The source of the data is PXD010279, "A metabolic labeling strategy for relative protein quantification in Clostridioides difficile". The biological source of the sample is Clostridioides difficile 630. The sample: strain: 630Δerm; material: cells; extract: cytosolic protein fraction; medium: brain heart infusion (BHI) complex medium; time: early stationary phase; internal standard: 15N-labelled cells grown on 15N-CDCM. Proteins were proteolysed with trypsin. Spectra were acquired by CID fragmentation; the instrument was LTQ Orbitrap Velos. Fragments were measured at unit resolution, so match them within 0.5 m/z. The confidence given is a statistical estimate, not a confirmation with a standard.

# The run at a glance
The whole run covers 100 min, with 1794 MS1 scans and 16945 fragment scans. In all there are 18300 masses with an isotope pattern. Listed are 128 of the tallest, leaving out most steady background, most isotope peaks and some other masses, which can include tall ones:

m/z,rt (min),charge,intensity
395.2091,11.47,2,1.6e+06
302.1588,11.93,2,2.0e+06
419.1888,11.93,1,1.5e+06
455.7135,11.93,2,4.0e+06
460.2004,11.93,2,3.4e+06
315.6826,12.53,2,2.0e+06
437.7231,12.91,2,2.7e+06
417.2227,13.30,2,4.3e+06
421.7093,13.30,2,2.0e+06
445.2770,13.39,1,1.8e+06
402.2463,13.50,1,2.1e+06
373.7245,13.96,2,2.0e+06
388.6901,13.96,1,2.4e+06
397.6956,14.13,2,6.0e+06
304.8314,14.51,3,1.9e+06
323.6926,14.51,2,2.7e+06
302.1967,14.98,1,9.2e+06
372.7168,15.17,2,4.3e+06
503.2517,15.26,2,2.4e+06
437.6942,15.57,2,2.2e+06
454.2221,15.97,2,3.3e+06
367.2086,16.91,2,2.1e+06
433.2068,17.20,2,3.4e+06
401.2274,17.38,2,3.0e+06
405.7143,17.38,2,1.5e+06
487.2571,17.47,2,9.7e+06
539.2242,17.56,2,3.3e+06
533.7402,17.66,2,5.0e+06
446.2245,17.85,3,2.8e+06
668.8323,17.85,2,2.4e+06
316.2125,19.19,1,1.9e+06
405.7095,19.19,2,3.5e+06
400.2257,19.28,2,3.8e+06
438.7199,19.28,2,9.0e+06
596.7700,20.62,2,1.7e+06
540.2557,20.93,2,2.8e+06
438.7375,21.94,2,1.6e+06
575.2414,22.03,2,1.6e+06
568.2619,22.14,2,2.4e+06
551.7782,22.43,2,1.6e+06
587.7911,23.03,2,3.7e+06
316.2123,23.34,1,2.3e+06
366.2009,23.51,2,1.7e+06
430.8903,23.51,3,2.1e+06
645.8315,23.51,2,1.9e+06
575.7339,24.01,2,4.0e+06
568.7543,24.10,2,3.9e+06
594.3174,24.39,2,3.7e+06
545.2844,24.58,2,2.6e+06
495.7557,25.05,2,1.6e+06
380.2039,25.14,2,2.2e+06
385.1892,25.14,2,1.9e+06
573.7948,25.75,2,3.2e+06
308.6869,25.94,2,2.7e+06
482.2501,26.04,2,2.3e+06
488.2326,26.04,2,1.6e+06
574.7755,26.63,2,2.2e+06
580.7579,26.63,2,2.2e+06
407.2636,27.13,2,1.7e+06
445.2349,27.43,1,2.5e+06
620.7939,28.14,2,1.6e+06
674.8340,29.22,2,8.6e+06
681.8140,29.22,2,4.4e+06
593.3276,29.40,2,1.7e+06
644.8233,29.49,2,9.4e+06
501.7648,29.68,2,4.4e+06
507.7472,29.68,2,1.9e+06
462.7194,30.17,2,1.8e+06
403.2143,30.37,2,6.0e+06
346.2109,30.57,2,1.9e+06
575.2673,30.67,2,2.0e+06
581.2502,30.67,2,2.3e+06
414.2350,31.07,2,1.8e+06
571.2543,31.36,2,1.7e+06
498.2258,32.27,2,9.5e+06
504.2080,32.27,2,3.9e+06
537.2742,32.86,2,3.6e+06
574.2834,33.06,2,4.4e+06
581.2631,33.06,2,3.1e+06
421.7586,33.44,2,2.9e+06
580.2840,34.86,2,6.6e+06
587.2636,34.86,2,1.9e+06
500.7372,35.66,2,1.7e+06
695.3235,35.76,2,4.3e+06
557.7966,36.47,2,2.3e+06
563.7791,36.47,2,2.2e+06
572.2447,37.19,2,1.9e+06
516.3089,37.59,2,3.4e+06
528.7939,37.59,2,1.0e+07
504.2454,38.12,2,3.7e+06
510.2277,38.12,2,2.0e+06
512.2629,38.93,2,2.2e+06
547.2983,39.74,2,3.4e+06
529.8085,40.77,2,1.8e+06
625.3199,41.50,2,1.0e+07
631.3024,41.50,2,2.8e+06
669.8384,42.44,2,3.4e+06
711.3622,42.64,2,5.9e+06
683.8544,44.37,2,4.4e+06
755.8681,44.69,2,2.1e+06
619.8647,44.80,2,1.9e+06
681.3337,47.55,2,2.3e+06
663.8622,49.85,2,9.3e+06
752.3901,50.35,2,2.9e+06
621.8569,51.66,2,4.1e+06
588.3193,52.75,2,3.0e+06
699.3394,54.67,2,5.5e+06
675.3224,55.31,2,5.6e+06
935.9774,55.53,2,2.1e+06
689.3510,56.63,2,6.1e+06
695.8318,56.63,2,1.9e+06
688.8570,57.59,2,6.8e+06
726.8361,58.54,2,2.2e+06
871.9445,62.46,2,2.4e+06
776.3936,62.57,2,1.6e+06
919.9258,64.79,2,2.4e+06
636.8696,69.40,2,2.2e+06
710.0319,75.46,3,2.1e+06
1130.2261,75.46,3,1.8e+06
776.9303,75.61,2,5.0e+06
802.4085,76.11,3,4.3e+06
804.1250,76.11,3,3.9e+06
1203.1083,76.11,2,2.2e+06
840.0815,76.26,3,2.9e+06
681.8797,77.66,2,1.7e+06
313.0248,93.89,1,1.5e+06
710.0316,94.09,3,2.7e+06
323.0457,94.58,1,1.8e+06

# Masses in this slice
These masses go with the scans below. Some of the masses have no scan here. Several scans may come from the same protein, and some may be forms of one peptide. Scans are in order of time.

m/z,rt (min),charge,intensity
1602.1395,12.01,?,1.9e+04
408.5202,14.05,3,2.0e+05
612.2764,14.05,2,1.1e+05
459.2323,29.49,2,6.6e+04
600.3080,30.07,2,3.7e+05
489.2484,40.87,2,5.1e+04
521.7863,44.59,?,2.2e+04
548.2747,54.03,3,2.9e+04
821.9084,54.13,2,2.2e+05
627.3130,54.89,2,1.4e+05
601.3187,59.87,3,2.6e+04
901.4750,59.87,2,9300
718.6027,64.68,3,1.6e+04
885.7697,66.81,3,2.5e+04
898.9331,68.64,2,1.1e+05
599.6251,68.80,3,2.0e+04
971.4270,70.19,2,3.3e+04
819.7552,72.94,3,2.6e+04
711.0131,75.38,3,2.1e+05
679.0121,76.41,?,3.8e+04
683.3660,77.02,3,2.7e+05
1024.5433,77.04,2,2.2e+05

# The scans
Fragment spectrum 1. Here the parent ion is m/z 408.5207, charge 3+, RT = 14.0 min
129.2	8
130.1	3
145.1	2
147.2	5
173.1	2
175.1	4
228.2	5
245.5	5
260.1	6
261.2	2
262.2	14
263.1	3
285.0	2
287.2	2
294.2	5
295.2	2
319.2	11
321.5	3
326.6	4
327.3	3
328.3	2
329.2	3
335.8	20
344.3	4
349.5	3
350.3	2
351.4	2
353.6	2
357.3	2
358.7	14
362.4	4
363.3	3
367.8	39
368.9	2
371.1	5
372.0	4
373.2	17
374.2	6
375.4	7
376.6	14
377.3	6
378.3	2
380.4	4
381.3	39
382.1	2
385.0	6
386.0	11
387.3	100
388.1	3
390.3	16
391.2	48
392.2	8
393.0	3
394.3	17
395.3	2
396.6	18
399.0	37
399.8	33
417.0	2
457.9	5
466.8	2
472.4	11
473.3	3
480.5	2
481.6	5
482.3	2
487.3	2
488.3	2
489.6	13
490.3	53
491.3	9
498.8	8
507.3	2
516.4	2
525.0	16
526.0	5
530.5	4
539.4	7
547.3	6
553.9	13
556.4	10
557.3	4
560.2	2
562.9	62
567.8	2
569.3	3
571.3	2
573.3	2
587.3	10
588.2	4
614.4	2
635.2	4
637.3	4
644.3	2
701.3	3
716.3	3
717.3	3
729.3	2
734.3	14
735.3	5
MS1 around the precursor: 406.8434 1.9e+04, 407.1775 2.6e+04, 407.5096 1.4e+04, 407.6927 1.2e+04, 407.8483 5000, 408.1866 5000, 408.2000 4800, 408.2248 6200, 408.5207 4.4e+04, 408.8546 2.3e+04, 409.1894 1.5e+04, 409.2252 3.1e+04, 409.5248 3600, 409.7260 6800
Peptide: VKEDDM[Oxidation]VEDK
P(correct): 99%
From: Pyruvate carboxylase (pycA, Q18CA4)
Fragment ions:
- y_1, 147.2
- y_2, 262.2
- y_3, 391.2
- y_4, 490.3
- y_5, 637.3
- y_5²⁺, 319.2
- y_6²⁺, 376.6
- y_8²⁺, 498.8
- y_9²⁺, 562.9
- b_2, 228.2
- b_3, 357.3
- b_4, 472.4
- b_5, 587.3
- b_6, 734.3
- b_6²⁺, 367.8
- y_3-H2O, 373.2
- y_9-H2O²⁺, 553.9
- b_6-H2O²⁺, 358.7
- a_3, 329.2
- y_3-H2O+i, 374.2
- y_3+i, 392.2
- y_4+i, 491.3
- b_5+i, 588.2

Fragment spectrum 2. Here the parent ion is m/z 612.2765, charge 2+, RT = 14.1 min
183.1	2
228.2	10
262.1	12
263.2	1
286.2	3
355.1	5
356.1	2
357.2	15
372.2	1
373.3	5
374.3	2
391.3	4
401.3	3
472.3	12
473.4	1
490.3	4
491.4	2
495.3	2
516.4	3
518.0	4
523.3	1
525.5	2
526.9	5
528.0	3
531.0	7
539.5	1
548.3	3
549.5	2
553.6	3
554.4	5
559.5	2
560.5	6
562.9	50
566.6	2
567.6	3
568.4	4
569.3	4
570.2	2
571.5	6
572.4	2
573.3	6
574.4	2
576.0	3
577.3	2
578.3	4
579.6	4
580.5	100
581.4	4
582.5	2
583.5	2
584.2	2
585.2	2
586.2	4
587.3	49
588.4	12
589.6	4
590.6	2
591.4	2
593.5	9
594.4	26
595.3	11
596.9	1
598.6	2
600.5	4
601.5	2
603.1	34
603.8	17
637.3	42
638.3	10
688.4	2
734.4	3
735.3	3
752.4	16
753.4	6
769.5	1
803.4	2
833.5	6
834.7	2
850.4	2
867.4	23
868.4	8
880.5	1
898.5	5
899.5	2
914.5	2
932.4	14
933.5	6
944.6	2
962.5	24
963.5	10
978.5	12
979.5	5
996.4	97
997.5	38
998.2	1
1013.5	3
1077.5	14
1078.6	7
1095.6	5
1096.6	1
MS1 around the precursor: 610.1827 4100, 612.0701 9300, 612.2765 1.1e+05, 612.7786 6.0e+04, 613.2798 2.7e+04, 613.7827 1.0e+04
The same neutral mass as scan 1, in a different charge state and at about the same time. The peaks in common include scan 1's b_3, b_4, b_5, y_2, y_3, y_4, y_5 and y_9²⁺.
Peptide: VKEDDM[Oxidation]VEDK
P(correct): 99%
From: Pyruvate carboxylase (pycA, Q18CA4)
Fragment ions:
- y_2, 262.1
- y_3, 391.3
- y_4, 490.3
- y_5, 637.3
- y_6, 752.4
- y_7, 867.4
- y_8, 996.4
- y_9²⁺, 562.9
- b_2, 228.2
- b_3, 357.2
- b_4, 472.3
- b_5, 587.3
- b_7, 833.5
- b_8, 962.5
- b_9, 1077.5
- y_3-H2O, 373.3
- y_6-NH3, 735.3
- y_8-H2O, 978.5
- parent-H2O²⁺, 603.1
- b_5+i, 588.4
- y_5+i, 638.3
- y_6+i, 753.4
- b_7+i, 834.7
- y_7+i, 868.4
- b_8+i, 963.5
- y_8+i, 997.5
- b_9+i, 1078.6

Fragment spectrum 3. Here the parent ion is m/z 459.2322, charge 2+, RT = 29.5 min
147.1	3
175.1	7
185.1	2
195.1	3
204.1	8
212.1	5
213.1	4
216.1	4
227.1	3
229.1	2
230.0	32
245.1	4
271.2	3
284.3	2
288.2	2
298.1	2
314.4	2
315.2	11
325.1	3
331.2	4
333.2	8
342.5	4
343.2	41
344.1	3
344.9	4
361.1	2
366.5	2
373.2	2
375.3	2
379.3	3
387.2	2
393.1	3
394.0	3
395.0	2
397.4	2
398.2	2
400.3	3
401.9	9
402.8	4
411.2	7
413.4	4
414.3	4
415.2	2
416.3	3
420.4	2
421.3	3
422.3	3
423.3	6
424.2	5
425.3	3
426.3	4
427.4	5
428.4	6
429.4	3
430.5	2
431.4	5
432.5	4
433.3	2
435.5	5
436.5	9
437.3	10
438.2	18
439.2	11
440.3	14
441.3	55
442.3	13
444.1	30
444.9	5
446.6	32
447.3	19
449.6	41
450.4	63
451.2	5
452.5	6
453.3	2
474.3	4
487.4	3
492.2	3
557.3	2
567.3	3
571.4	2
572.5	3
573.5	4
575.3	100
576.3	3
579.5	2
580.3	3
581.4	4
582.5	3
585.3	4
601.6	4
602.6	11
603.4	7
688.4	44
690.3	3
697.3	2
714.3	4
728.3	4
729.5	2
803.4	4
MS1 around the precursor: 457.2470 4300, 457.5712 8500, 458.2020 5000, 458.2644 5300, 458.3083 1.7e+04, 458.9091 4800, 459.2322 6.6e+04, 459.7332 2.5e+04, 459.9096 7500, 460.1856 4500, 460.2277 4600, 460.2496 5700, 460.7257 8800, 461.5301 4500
Peptide: DNIIEEGK
P(correct): 99%
From: Pyruvate carboxylase (pycA, Q18CA4)
Fragment ions:
- y_1, 147.1
- y_2, 204.1
- y_3, 333.2
- y_5, 575.3
- y_6, 688.4
- y_7²⁺, 401.9
- b_2, 230.0
- b_3, 343.2
- b_5, 585.3
- b_6, 714.3
- b_2-H2O, 212.1
- b_3-H2O, 325.1
- b_4-H2O, 438.2
- b_5-H2O, 567.3
- b_6-NH3, 697.3
- a_3 or y_3-H2O, 315.2
- parent-H2O²⁺, 450.4
- y_5+i, 576.3

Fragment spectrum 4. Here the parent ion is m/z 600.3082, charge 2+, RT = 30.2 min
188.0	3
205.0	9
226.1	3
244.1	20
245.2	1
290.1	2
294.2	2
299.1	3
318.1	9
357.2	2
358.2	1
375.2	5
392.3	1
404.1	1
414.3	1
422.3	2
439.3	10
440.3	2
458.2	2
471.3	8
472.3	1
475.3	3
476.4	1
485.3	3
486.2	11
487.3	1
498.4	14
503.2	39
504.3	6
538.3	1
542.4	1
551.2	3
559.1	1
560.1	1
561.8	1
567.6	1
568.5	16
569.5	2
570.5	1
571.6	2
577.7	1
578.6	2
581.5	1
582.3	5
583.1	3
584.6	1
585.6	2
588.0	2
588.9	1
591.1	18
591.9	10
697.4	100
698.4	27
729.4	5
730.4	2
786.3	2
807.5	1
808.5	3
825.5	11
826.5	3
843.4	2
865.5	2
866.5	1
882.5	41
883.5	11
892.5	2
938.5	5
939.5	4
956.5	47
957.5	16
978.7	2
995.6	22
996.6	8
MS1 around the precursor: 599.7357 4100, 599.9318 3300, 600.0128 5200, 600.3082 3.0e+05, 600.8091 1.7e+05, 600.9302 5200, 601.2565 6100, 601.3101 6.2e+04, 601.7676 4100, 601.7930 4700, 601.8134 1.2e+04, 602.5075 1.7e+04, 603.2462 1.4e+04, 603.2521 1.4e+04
Peptide: GM[Oxidation]IGQPEGGIPK
P(correct): 99%
From: Pyruvate carboxylase (pycA, Q18CA4)
Fragment ions:
- y_2, 244.1
- y_5, 471.3
- y_7, 697.4
- y_8, 825.5
- y_9, 882.5
- y_10, 995.6
- y_10²⁺, 498.4
- b_2, 205.0
- b_3, 318.1
- b_4, 375.2
- b_5, 503.2
- b_7, 729.4
- b_8, 786.3
- b_9, 843.4
- b_10, 956.5
- y_2-H2O, 226.1
- y_8-NH3, 808.5
- b_2-NH3, 188.0
- b_5-H2O, 485.3
- b_5-NH3, 486.2
- b_10-H2O, 938.5
- a_3, 290.1
- a_5, 475.3
- parent-H2O²⁺, 591.1
- y_5+i, 472.3
- b_5-NH3+i, 487.3
- b_5+i, 504.3
- y_7+i, 698.4
- b_7+i, 730.4
- y_9+i, 883.5
- b_10+i, 957.5
- y_10+i, 996.6

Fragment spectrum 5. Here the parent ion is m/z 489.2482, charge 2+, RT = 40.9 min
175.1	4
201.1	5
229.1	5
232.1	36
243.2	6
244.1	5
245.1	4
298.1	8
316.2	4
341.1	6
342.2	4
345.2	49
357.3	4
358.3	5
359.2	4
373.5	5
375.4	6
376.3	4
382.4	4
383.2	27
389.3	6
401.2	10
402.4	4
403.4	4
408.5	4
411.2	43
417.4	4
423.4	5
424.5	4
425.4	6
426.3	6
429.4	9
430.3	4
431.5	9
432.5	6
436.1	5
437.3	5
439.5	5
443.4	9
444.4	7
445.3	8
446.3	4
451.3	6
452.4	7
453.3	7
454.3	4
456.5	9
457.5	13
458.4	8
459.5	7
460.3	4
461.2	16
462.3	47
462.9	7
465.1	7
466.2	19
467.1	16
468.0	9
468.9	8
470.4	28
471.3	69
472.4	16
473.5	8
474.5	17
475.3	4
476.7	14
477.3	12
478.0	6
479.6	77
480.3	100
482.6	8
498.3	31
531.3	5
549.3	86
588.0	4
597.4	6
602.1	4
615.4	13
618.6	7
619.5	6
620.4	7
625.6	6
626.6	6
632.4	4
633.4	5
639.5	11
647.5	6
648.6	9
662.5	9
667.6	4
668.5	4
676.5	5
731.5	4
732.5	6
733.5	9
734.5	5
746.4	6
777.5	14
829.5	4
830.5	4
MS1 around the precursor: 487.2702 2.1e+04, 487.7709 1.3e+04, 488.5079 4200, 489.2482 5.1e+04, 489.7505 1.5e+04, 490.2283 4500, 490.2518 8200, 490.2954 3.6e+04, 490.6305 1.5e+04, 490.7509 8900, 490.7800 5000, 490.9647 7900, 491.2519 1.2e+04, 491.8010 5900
Peptide: unknown

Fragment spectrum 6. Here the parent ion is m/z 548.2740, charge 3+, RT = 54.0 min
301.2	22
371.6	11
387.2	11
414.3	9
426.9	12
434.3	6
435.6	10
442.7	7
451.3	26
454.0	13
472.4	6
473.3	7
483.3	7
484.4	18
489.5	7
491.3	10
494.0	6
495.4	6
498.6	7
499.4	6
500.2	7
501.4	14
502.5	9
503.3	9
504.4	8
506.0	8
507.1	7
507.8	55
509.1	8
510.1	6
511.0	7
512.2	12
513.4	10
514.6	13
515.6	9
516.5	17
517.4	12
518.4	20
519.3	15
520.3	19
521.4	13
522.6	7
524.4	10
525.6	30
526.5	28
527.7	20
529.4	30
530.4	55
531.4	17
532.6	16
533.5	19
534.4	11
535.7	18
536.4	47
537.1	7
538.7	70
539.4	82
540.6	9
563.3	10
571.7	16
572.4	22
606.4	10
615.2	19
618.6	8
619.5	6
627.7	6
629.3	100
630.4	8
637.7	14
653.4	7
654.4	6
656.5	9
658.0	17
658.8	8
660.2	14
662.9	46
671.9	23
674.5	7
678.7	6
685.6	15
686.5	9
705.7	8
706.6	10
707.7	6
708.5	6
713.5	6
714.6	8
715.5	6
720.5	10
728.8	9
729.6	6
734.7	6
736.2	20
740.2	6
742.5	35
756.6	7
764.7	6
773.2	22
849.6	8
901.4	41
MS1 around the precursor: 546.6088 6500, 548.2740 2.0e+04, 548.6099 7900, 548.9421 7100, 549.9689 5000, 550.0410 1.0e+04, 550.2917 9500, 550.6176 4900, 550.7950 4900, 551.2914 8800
Peptide: ADM[Oxidation]NDPLQIGASIPGK
P(correct): 99%
From: Pyruvate carboxylase (pycA, Q18CA4)
Fragment ions:
- y_3, 301.2
- y_4, 414.3
- y_5, 501.4
- y_6, 572.4
- y_7, 629.3
- y_8, 742.5
- b_6, 660.2
- b_8, 901.4
- b_8²⁺, 451.3
- b_9²⁺, 507.8
- b_10²⁺, 536.4
- b_13²⁺, 671.9
- b_13-H2O²⁺, 662.9
- y_7+i, 630.4

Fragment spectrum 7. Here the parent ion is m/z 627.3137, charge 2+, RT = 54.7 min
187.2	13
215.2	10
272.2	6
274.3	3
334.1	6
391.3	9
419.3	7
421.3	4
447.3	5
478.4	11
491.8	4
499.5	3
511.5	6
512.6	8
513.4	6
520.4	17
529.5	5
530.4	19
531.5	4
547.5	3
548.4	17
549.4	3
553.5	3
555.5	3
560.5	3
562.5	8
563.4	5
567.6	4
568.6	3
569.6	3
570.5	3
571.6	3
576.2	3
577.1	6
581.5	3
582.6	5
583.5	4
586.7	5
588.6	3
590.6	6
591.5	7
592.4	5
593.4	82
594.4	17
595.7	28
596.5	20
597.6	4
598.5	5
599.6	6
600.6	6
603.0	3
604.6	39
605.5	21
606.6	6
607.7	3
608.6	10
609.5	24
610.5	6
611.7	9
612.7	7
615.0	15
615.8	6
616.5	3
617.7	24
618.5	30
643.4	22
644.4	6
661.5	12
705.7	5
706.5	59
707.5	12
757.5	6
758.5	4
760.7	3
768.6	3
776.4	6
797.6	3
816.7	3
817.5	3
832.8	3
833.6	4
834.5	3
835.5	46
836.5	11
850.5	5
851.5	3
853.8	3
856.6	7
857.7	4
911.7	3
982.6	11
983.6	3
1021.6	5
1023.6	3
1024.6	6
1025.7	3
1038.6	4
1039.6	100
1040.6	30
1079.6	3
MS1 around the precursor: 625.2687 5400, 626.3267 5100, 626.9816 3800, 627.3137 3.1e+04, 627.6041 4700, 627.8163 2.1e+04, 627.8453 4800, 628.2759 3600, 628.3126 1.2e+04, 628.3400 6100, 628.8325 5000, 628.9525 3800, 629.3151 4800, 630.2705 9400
Peptide: TIGFELN[Deamidated]GM[Oxidation]VR
P(correct): 99%
From: Pyruvate carboxylase (pycA, Q18CA4)
Fragment ions:
- y_2, 274.3
- y_3, 421.3
- y_4, 478.4
- y_5, 593.4
- y_6, 706.5
- y_7, 835.5
- y_8, 982.6
- y_9, 1039.6
- b_2, 215.2
- b_3, 272.2
- b_4, 419.3
- b_5, 548.4
- b_6, 661.5
- b_7, 776.4
- b_8, 833.6
- b_10, 1079.6
- y_7-H2O, 817.5
- y_9-H2O, 1021.6
- b_5-H2O, 530.4
- b_6-H2O, 643.4
- a_2, 187.2
- a_4, 391.3
- y_9²⁺ or a_5, 520.4
- parent-H2O²⁺, 618.5
- b_5-H2O+i, 531.5
- b_5+i, 549.4
- y_5+i, 594.4
- b_6-H2O+i, 644.4
- y_6+i, 707.5
- y_7+i, 836.5
- y_8+i, 983.6
- y_9+i, 1040.6

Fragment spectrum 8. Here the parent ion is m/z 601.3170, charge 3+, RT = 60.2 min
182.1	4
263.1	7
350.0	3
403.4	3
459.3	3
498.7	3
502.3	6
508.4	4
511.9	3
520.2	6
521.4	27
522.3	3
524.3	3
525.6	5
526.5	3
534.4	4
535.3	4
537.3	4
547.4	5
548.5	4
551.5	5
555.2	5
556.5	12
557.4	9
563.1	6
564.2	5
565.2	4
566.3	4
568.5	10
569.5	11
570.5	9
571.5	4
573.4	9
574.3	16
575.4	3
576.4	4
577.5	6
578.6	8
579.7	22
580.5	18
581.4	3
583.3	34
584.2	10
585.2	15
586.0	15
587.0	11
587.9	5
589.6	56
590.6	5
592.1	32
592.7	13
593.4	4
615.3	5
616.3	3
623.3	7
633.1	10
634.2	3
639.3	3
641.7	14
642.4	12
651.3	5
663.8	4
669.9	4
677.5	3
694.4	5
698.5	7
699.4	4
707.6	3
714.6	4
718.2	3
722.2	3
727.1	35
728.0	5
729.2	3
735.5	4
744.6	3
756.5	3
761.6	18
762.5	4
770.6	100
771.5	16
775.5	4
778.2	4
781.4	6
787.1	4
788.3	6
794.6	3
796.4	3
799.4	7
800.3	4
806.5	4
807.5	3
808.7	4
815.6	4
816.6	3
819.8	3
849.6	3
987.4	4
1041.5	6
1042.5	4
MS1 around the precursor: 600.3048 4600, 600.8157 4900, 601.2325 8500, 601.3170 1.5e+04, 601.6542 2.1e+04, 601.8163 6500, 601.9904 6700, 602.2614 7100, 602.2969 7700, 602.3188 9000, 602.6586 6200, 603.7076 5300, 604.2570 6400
Peptide: DM[Oxidation]SGLLKPYSAYTLVK
P(correct): 99%
From: Pyruvate carboxylase (pycA, Q18CA4)
Fragment ions:
- y_5, 623.3
- y_6, 694.4
- y_7, 781.4
- y_9, 1041.5
- y_9²⁺, 521.4
- y_10²⁺, 585.2
- y_11²⁺, 641.7
- y_13²⁺, 727.1
- y_14²⁺, 770.6
- b_2, 263.1
- b_3, 350.0
- b_5, 520.2
- b_6 or y_11-H2O²⁺, 633.1
- b_7 or y_14-H2O²⁺, 761.6
- y_9+i, 1042.5

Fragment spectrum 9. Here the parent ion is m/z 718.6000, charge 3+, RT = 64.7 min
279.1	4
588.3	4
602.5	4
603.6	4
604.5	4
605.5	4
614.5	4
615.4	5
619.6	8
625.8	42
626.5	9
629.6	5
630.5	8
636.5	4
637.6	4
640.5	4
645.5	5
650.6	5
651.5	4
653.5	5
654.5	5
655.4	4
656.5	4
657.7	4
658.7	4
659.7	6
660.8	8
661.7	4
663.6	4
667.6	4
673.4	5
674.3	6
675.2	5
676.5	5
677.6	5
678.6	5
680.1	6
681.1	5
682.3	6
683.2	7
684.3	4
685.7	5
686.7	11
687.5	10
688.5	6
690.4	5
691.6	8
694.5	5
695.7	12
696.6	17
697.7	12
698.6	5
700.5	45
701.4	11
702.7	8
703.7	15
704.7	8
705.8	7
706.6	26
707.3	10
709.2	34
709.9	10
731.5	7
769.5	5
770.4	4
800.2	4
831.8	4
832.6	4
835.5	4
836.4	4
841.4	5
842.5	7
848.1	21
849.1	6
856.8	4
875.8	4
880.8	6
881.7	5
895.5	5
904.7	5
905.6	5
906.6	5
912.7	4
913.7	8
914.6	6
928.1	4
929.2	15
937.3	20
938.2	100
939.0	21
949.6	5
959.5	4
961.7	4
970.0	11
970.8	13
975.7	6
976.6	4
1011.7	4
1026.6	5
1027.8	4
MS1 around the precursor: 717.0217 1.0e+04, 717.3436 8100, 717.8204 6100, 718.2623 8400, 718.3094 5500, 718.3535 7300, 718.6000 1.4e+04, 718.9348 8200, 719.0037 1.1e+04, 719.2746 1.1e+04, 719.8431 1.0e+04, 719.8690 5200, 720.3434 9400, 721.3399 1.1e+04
Peptide: no confident match

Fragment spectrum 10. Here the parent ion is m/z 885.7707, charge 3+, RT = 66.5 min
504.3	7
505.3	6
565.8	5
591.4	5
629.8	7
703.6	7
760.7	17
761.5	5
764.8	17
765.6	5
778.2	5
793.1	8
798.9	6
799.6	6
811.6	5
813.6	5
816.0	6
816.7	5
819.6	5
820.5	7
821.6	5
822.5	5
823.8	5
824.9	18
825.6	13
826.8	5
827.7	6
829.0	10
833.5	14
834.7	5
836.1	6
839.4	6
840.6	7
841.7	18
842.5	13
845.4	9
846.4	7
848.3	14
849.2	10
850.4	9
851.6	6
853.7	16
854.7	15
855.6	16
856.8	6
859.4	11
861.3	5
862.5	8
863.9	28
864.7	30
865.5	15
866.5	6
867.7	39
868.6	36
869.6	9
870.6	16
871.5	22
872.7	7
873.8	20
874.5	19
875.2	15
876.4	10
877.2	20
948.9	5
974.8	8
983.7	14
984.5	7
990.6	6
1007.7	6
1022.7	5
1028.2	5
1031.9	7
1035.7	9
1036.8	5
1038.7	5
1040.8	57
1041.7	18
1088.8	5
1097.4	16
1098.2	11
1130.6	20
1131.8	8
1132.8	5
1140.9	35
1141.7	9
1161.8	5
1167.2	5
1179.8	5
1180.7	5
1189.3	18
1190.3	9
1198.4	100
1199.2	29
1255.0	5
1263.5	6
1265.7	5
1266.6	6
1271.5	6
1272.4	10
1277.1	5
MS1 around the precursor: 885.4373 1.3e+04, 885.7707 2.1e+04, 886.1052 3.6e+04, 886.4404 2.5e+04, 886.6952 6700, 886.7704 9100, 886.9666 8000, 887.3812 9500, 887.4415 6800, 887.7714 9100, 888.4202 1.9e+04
Peptide: IFDSLNW[Dioxidation]VENM[Oxidation]KPSINTALETGK
P(correct): 85%
Close rivals: anything else [15%]
From: Pyruvate carboxylase (pycA, Q18CA4)
Fragment ions:
- y_8, 833.5
- y_11, 1130.6
- y_14²⁺, 760.7
- y_15²⁺, 824.9
- y_16²⁺, 874.5
- y_17²⁺, 983.7
- y_18²⁺, 1040.8
- y_19²⁺, 1097.4
- y_20²⁺, 1140.9
- y_21²⁺, 1198.4
- y_22³⁺, 848.3
- b_14²⁺, 855.6

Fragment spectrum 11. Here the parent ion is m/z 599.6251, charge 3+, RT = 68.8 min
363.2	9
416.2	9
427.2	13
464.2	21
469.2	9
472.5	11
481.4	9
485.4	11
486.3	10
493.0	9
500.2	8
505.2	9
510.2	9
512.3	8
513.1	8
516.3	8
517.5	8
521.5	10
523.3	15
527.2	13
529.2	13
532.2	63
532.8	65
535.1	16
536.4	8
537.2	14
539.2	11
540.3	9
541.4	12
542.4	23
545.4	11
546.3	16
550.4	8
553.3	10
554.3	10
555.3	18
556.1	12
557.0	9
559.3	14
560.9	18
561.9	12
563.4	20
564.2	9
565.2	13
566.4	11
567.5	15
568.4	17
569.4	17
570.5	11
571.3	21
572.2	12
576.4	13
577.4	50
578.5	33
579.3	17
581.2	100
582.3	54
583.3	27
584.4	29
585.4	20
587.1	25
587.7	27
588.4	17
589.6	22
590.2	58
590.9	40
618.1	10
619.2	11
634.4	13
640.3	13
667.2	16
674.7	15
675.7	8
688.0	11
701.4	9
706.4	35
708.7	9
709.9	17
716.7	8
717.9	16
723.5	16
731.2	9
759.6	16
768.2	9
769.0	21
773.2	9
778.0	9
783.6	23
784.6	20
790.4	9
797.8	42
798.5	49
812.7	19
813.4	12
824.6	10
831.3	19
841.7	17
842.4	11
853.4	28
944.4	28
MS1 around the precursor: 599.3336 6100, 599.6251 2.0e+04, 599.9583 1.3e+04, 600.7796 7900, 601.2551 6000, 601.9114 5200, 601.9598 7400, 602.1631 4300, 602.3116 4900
Peptide: FIDENPDLFEITESK
P(correct): 99%
From: Pyruvate carboxylase (pycA, Q18CA4)
Fragment ions:
- y_3, 363.2
- y_4, 464.2
- y_5, 577.4
- y_6, 706.4
- y_7, 853.4
- y_7²⁺, 427.2
- y_9²⁺, 541.4
- y_10²⁺, 590.2
- y_13²⁺, 769.0
- b_4, 505.2
- b_5, 619.2
- b_7, 831.3
- b_7²⁺, 416.2
- b_8, 944.4
- b_9²⁺, 546.3
- b_12²⁺, 717.9

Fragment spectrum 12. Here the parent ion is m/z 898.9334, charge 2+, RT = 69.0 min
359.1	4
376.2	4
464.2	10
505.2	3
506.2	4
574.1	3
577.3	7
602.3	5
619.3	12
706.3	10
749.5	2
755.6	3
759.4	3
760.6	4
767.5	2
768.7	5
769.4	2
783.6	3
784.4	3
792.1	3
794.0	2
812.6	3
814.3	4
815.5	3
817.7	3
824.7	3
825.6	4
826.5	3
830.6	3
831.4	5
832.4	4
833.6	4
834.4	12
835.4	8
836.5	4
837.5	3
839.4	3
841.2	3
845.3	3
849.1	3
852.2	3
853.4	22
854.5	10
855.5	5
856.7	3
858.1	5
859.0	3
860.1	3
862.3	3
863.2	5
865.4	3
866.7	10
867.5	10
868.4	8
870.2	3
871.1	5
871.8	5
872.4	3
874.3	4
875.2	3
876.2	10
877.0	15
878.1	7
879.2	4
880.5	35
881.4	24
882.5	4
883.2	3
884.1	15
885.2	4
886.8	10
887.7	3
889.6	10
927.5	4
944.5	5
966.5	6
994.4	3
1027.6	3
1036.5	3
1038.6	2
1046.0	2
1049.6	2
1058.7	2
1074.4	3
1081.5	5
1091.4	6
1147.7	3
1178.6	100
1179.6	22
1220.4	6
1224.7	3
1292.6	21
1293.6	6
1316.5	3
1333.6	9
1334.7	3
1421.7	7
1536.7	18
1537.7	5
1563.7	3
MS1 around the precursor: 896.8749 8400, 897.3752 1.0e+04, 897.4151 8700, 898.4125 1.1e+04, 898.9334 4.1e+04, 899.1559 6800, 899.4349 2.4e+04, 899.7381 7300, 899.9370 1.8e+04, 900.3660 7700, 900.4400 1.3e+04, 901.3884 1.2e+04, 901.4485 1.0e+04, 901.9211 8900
The same neutral mass as scan 11, at another charge and at about the same time. The peaks in common include scan 11's b_4, b_5, b_7, b_8, y_4, y_5, y_6 and y_7.
Peptide: FIDENPDLFEITESK
P(correct): 99%
From: Pyruvate carboxylase (pycA, Q18CA4)
Fragment ions:
- y_4, 464.2
- y_5, 577.3
- y_6, 706.3
- y_7, 853.4
- y_8, 966.5
- y_9, 1081.5
- y_10, 1178.6
- y_11, 1292.6
- y_12, 1421.7
- y_13, 1536.7
- b_3, 376.2
- b_4, 505.2
- b_5, 619.3
- b_7, 831.4
- b_8, 944.5
- b_10, 1220.4
- b_11, 1333.6
- b_13, 1563.7
- b_5-NH3, 602.3
- b_7-NH3, 814.3
- b_8-NH3, 927.5
- b_9-NH3, 1074.4
- b_11-NH3, 1316.5
- y_7+i, 854.5
- y_10+i, 1179.6
- y_11+i, 1293.6
- b_11+i, 1334.7
- y_13+i, 1537.7

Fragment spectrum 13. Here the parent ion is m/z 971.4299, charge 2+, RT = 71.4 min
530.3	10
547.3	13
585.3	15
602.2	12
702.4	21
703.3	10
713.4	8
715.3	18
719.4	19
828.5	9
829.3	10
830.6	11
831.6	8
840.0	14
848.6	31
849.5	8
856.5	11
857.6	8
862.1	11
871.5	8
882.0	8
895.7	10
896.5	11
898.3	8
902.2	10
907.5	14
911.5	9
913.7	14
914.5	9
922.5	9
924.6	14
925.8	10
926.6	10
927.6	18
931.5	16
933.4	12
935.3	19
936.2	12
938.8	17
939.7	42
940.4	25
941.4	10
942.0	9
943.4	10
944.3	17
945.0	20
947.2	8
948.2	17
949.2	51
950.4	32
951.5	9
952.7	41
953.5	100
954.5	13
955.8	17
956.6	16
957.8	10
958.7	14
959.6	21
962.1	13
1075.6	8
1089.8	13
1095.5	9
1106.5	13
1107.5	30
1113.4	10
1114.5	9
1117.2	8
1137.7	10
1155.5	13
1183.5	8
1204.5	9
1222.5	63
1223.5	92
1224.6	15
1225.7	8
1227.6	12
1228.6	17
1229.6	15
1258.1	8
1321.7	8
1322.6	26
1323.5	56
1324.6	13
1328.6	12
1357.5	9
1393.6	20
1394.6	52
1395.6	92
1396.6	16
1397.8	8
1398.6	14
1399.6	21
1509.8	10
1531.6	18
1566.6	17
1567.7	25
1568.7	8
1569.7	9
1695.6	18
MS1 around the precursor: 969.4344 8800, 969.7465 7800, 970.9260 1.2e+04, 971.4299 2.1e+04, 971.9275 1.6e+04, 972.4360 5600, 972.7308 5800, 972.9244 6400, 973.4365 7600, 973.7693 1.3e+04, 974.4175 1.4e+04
Peptide: no reliable match

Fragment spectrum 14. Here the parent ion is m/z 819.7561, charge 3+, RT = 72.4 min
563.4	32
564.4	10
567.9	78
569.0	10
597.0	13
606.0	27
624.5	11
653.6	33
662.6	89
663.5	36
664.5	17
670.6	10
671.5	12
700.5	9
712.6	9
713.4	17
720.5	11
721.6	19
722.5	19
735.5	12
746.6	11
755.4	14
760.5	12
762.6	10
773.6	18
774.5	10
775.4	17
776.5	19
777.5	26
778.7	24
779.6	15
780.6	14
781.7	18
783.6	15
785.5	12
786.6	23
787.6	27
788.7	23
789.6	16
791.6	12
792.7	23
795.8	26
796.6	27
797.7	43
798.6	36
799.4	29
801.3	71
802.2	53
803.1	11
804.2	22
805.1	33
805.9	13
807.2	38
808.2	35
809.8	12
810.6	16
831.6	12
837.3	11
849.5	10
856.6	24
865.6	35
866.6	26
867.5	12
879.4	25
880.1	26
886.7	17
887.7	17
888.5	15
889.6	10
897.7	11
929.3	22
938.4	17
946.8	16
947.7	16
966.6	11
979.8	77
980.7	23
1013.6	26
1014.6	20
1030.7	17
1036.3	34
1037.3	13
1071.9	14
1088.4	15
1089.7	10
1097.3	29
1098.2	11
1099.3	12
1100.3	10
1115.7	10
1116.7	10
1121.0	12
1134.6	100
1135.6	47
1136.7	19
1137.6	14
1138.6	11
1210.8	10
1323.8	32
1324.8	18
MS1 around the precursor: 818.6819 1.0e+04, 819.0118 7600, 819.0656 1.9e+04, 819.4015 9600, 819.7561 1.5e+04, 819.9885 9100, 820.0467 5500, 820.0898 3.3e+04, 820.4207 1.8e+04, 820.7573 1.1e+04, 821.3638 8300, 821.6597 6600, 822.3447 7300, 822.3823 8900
Peptide: GEEAITVRPGSLLPAEDFDEIAK
P(correct): 99%
From: Pyruvate carboxylase (pycA, Q18CA4)
Fragment ions:
- y_6, 722.5
- y_8, 966.6
- y_10, 1134.6
- y_10²⁺, 567.9
- y_11²⁺, 624.5
- y_15²⁺, 801.3
- y_17²⁺, 929.3
- y_18²⁺, 979.8
- y_19²⁺, 1036.3
- y_20²⁺, 1071.9
- b_7, 700.5
- b_8, 856.6
- b_12, 1210.8
- b_12²⁺, 606.0
- b_13, 1323.8
- b_13²⁺, 662.6
- b_15²⁺, 746.6
- y_18³⁺ or b_13-H2O²⁺, 653.6
- y_10+i, 1135.6
- b_13+i, 1324.8

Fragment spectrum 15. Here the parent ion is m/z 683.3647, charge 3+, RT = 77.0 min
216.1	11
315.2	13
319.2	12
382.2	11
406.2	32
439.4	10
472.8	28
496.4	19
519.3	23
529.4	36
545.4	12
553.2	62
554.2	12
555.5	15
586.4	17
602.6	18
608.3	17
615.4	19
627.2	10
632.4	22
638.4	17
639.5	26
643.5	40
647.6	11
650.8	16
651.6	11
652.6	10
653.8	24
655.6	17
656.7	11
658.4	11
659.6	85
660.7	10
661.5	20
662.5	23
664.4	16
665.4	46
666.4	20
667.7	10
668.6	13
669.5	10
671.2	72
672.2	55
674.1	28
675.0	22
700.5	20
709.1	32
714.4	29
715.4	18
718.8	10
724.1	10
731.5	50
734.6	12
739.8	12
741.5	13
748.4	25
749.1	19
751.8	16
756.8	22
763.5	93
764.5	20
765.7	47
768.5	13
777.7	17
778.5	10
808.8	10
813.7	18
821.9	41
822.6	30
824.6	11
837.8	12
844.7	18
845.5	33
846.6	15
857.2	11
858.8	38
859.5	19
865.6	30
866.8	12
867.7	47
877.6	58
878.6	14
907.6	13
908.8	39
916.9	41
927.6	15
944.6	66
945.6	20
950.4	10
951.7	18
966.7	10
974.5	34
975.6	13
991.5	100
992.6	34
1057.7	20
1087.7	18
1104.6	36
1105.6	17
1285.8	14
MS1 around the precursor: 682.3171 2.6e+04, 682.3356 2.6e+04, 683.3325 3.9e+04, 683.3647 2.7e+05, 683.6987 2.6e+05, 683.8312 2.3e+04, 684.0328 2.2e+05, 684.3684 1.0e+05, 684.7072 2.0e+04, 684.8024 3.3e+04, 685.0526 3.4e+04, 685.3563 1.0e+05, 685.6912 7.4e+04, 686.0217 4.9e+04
Peptide: TNVGFLVNVLNNPIFSN[Deamidated]GK
P(correct): 95%
From: Pyruvate carboxylase (pycA, Q18CA4)
Fragment ions:
- y_3, 319.2
- y_4, 406.2
- y_6, 666.4
- y_7, 763.5
- y_8, 877.6
- y_8²⁺, 439.4
- y_9, 991.5
- y_9²⁺, 496.4
- y_10, 1104.6
- y_11²⁺, 602.6
- y_12²⁺, 659.6
- y_13²⁺, 709.1
- y_14²⁺, 765.7
- y_16²⁺, 867.7
- y_17²⁺, 916.9
- b_2, 216.1
- b_3, 315.2
- b_5, 519.3
- b_6, 632.4
- b_7, 731.5
- b_8, 845.5
- b_9, 944.6
- b_9²⁺, 472.8
- b_10, 1057.7
- b_10²⁺, 529.4
- b_11²⁺, 586.4
- b_12, 1285.8
- b_12²⁺, 643.5
- b_14²⁺, 748.4
- b_15²⁺, 821.9
- b_16²⁺, 865.6
- b_18²⁺, 951.7
- y_8-H2O, 859.5
- b_6-NH3, 615.4
- b_7-NH3, 714.4
- y_10²⁺ or y_5, 553.2
- y_7+i, 764.5
- b_8+i, 846.6
- y_8+i, 878.6
- b_9+i, 945.6
- y_9+i, 992.6
- y_10+i, 1105.6

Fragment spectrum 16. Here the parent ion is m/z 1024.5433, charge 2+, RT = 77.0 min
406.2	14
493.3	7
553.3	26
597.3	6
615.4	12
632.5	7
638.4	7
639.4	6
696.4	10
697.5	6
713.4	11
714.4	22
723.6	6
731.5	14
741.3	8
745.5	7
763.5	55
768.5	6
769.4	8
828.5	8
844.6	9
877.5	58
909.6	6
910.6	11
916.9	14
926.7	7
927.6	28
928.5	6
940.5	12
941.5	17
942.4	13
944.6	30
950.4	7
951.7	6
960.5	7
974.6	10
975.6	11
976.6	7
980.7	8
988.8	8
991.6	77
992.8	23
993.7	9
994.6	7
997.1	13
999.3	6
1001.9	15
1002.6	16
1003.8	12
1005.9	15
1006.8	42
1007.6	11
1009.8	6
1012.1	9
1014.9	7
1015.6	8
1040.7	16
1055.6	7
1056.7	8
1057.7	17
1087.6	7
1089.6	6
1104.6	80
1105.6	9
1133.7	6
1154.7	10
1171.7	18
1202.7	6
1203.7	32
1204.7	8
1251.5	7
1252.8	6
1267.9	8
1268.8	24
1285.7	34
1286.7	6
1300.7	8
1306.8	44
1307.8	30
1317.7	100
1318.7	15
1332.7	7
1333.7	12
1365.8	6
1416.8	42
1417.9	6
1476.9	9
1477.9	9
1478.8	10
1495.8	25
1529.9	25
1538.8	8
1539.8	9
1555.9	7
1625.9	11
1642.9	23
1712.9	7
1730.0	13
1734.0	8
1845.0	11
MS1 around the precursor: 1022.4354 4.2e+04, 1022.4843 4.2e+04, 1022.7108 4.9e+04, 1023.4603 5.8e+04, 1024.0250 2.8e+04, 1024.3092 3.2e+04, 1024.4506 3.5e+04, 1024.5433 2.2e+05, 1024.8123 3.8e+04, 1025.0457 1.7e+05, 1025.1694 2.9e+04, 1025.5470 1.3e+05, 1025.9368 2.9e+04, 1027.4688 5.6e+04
The same neutral mass as scan 15, in a different charge state and at about the same time. Shared peaks include that scan's b_9, b_10, b_12, y_4, y_7, y_8, y_9 and y_10.
Peptide: TNVGFLVNVLNNPIFSN[Deamidated]GK
P(correct): 95%
From: Pyruvate carboxylase (pycA, Q18CA4)
Fragment ions:
- y_4, 406.2
- y_5, 553.3
- y_7, 763.5
- y_8, 877.5
- y_9, 991.6
- y_10, 1104.6
- y_11, 1203.7
- y_12, 1317.7
- y_13, 1416.8
- y_14, 1529.9
- y_16, 1734.0
- b_6, 632.5
- b_7, 731.5
- b_9, 944.6
- b_10, 1057.7
- b_11, 1171.7
- b_12, 1285.7
- b_14, 1495.8
- b_15, 1642.9
- b_16, 1730.0
- b_17, 1845.0
- y_7-H2O, 745.5
- y_10-NH3, 1087.6
- y_12-NH3, 1300.7
- b_6-NH3, 615.4
- b_7-H2O, 713.4
- b_7-NH3, 714.4
- b_8-NH3, 828.5
- b_9-H2O, 926.7
- b_9-NH3, 927.6
- b_10-NH3, 1040.7
- b_11-NH3, 1154.7
- b_12-NH3, 1268.8
- b_13-NH3, 1365.8
- b_14-NH3, 1478.8
- b_15-NH3, 1625.9
- b_16-NH3, 1712.9
- parent-H2O²⁺, 1015.6
- b_9-NH3+i, 928.5
- y_10+i, 1105.6
- y_11+i, 1204.7
- b_12+i, 1286.7
- y_12+i, 1318.7
- y_13+i, 1417.9

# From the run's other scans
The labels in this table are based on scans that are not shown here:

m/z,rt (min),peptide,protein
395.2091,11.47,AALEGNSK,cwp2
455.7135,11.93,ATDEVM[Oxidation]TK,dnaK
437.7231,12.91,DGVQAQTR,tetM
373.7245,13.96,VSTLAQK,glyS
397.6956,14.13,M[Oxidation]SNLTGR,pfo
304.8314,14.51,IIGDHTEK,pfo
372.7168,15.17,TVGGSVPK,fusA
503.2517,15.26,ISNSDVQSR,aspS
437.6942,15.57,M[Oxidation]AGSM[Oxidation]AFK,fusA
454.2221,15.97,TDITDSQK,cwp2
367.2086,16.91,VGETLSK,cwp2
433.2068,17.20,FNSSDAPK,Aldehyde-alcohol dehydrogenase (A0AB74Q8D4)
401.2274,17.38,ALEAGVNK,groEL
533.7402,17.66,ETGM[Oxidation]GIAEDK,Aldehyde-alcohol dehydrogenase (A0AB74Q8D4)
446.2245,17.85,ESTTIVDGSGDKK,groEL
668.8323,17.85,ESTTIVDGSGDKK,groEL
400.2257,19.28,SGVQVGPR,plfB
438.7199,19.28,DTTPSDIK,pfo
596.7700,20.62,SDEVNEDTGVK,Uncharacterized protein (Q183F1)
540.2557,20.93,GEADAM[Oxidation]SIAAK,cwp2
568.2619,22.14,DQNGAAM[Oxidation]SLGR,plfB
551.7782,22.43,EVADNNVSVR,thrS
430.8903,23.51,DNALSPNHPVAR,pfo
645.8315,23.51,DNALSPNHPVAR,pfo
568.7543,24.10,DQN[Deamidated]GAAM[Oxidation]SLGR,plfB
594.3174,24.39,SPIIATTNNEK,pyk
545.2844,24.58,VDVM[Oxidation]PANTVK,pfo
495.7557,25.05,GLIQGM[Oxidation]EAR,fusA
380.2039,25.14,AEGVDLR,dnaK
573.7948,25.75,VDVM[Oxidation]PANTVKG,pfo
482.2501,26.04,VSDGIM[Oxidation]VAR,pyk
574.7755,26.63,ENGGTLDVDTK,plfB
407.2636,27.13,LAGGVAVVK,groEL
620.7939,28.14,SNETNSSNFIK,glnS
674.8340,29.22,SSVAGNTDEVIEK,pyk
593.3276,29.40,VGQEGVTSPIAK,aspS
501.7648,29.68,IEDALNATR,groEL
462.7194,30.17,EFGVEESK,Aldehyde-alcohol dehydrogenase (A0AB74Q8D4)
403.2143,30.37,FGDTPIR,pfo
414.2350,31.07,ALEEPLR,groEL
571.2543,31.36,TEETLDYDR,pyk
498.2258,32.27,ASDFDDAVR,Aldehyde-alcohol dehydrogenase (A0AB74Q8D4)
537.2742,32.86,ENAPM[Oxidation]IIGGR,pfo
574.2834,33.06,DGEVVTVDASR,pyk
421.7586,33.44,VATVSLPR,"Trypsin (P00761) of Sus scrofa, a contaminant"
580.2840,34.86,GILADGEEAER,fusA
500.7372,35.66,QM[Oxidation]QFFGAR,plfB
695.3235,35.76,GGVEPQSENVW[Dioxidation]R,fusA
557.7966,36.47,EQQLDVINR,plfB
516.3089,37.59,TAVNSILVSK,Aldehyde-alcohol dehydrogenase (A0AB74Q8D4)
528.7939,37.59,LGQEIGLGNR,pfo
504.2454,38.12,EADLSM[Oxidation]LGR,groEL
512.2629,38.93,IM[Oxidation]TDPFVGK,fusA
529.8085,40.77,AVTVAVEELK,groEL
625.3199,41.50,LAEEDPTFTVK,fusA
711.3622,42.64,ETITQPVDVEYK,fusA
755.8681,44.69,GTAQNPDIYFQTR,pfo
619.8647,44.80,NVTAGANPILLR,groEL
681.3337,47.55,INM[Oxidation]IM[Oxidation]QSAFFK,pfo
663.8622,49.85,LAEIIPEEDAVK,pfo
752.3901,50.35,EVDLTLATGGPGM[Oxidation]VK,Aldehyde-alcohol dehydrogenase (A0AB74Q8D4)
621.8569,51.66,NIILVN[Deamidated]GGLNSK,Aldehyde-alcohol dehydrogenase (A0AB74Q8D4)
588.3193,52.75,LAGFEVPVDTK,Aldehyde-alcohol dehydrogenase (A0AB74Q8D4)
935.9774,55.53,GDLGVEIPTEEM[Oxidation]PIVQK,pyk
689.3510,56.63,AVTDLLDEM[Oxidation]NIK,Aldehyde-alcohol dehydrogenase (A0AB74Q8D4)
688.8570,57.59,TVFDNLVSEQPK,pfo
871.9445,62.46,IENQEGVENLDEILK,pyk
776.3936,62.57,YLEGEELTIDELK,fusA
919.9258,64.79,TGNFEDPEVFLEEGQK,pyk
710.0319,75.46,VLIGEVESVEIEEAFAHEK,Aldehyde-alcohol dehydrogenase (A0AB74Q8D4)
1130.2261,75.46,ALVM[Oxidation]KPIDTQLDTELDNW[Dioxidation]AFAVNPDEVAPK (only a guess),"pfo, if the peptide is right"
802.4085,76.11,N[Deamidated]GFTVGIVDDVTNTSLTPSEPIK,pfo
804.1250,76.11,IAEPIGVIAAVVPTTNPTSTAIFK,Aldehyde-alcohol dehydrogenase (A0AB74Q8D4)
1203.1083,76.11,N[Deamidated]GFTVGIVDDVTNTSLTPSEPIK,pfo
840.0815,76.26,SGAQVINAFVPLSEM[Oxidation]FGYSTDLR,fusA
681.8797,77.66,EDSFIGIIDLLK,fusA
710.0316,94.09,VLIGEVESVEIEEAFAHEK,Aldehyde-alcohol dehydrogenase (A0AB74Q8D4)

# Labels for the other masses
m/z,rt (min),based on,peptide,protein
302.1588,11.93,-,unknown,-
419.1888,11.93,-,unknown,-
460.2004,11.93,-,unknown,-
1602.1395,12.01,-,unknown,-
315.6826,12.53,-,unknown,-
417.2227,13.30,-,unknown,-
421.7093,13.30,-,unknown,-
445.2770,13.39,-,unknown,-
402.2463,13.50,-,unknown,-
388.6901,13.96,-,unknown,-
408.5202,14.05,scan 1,VKEDDM[Oxidation]VEDK,pycA
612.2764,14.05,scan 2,VKEDDM[Oxidation]VEDK,pycA
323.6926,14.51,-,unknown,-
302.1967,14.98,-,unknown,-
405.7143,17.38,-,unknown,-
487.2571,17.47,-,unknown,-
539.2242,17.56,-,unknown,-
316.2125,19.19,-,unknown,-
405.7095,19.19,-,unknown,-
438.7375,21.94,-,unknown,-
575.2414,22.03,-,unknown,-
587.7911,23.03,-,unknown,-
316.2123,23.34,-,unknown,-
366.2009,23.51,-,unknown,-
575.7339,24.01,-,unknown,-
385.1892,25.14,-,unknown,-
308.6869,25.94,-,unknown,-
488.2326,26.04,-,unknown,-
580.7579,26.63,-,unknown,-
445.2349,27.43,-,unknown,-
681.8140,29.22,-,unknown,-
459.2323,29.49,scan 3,DNIIEEGK,pycA
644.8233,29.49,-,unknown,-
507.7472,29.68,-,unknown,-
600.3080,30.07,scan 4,GM[Oxidation]IGQPEGGIPK,pycA
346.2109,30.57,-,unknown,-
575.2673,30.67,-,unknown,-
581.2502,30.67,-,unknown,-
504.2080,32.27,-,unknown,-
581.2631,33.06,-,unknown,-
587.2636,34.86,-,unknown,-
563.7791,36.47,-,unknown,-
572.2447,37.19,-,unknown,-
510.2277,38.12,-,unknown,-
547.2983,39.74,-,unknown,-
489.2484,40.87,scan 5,unknown,-
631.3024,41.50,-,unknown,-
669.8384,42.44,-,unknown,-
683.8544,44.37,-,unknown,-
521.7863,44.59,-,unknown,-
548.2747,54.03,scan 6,ADM[Oxidation]NDPLQIGASIPGK,pycA
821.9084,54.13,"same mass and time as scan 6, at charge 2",ADM[Oxidation]NDPLQIGASIPGK,pycA
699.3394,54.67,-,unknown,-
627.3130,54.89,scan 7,TIGFELN[Deamidated]GM[Oxidation]VR,pycA
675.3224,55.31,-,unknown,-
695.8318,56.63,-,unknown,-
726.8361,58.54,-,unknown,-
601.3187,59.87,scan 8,DM[Oxidation]SGLLKPYSAYTLVK,pycA
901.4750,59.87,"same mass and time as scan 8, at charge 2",DM[Oxidation]SGLLKPYSAYTLVK,pycA
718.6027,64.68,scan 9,unknown,-
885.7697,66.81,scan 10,IFDSLNW[Dioxidation]VENM[Oxidation]KPSINTALETGK,pycA
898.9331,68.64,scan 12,FIDENPDLFEITESK,pycA
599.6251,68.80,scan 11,FIDENPDLFEITESK,pycA
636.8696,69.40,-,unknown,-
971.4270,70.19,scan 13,unknown,-
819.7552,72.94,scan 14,GEEAITVRPGSLLPAEDFDEIAK,pycA
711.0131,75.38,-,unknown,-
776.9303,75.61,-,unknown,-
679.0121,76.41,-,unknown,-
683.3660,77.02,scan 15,TNVGFLVNVLNNPIFSN[Deamidated]GK,pycA
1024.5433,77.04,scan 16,TNVGFLVNVLNNPIFSN[Deamidated]GK,pycA
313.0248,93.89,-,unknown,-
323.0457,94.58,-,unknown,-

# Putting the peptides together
- Scans 1, 2, 3, 4, 6, 7, 8, 10, 11, 12, 14, 15 and 16: 10 peptides of Pyruvate carboxylase (pycA, Q18CA4). These scans cover residues 428-446, 451-465, 644-666, 710-725, 894-901, 915-926, 935-957, 1040-1050, 1069-1084 and 1127-1136 of its 1143 residues.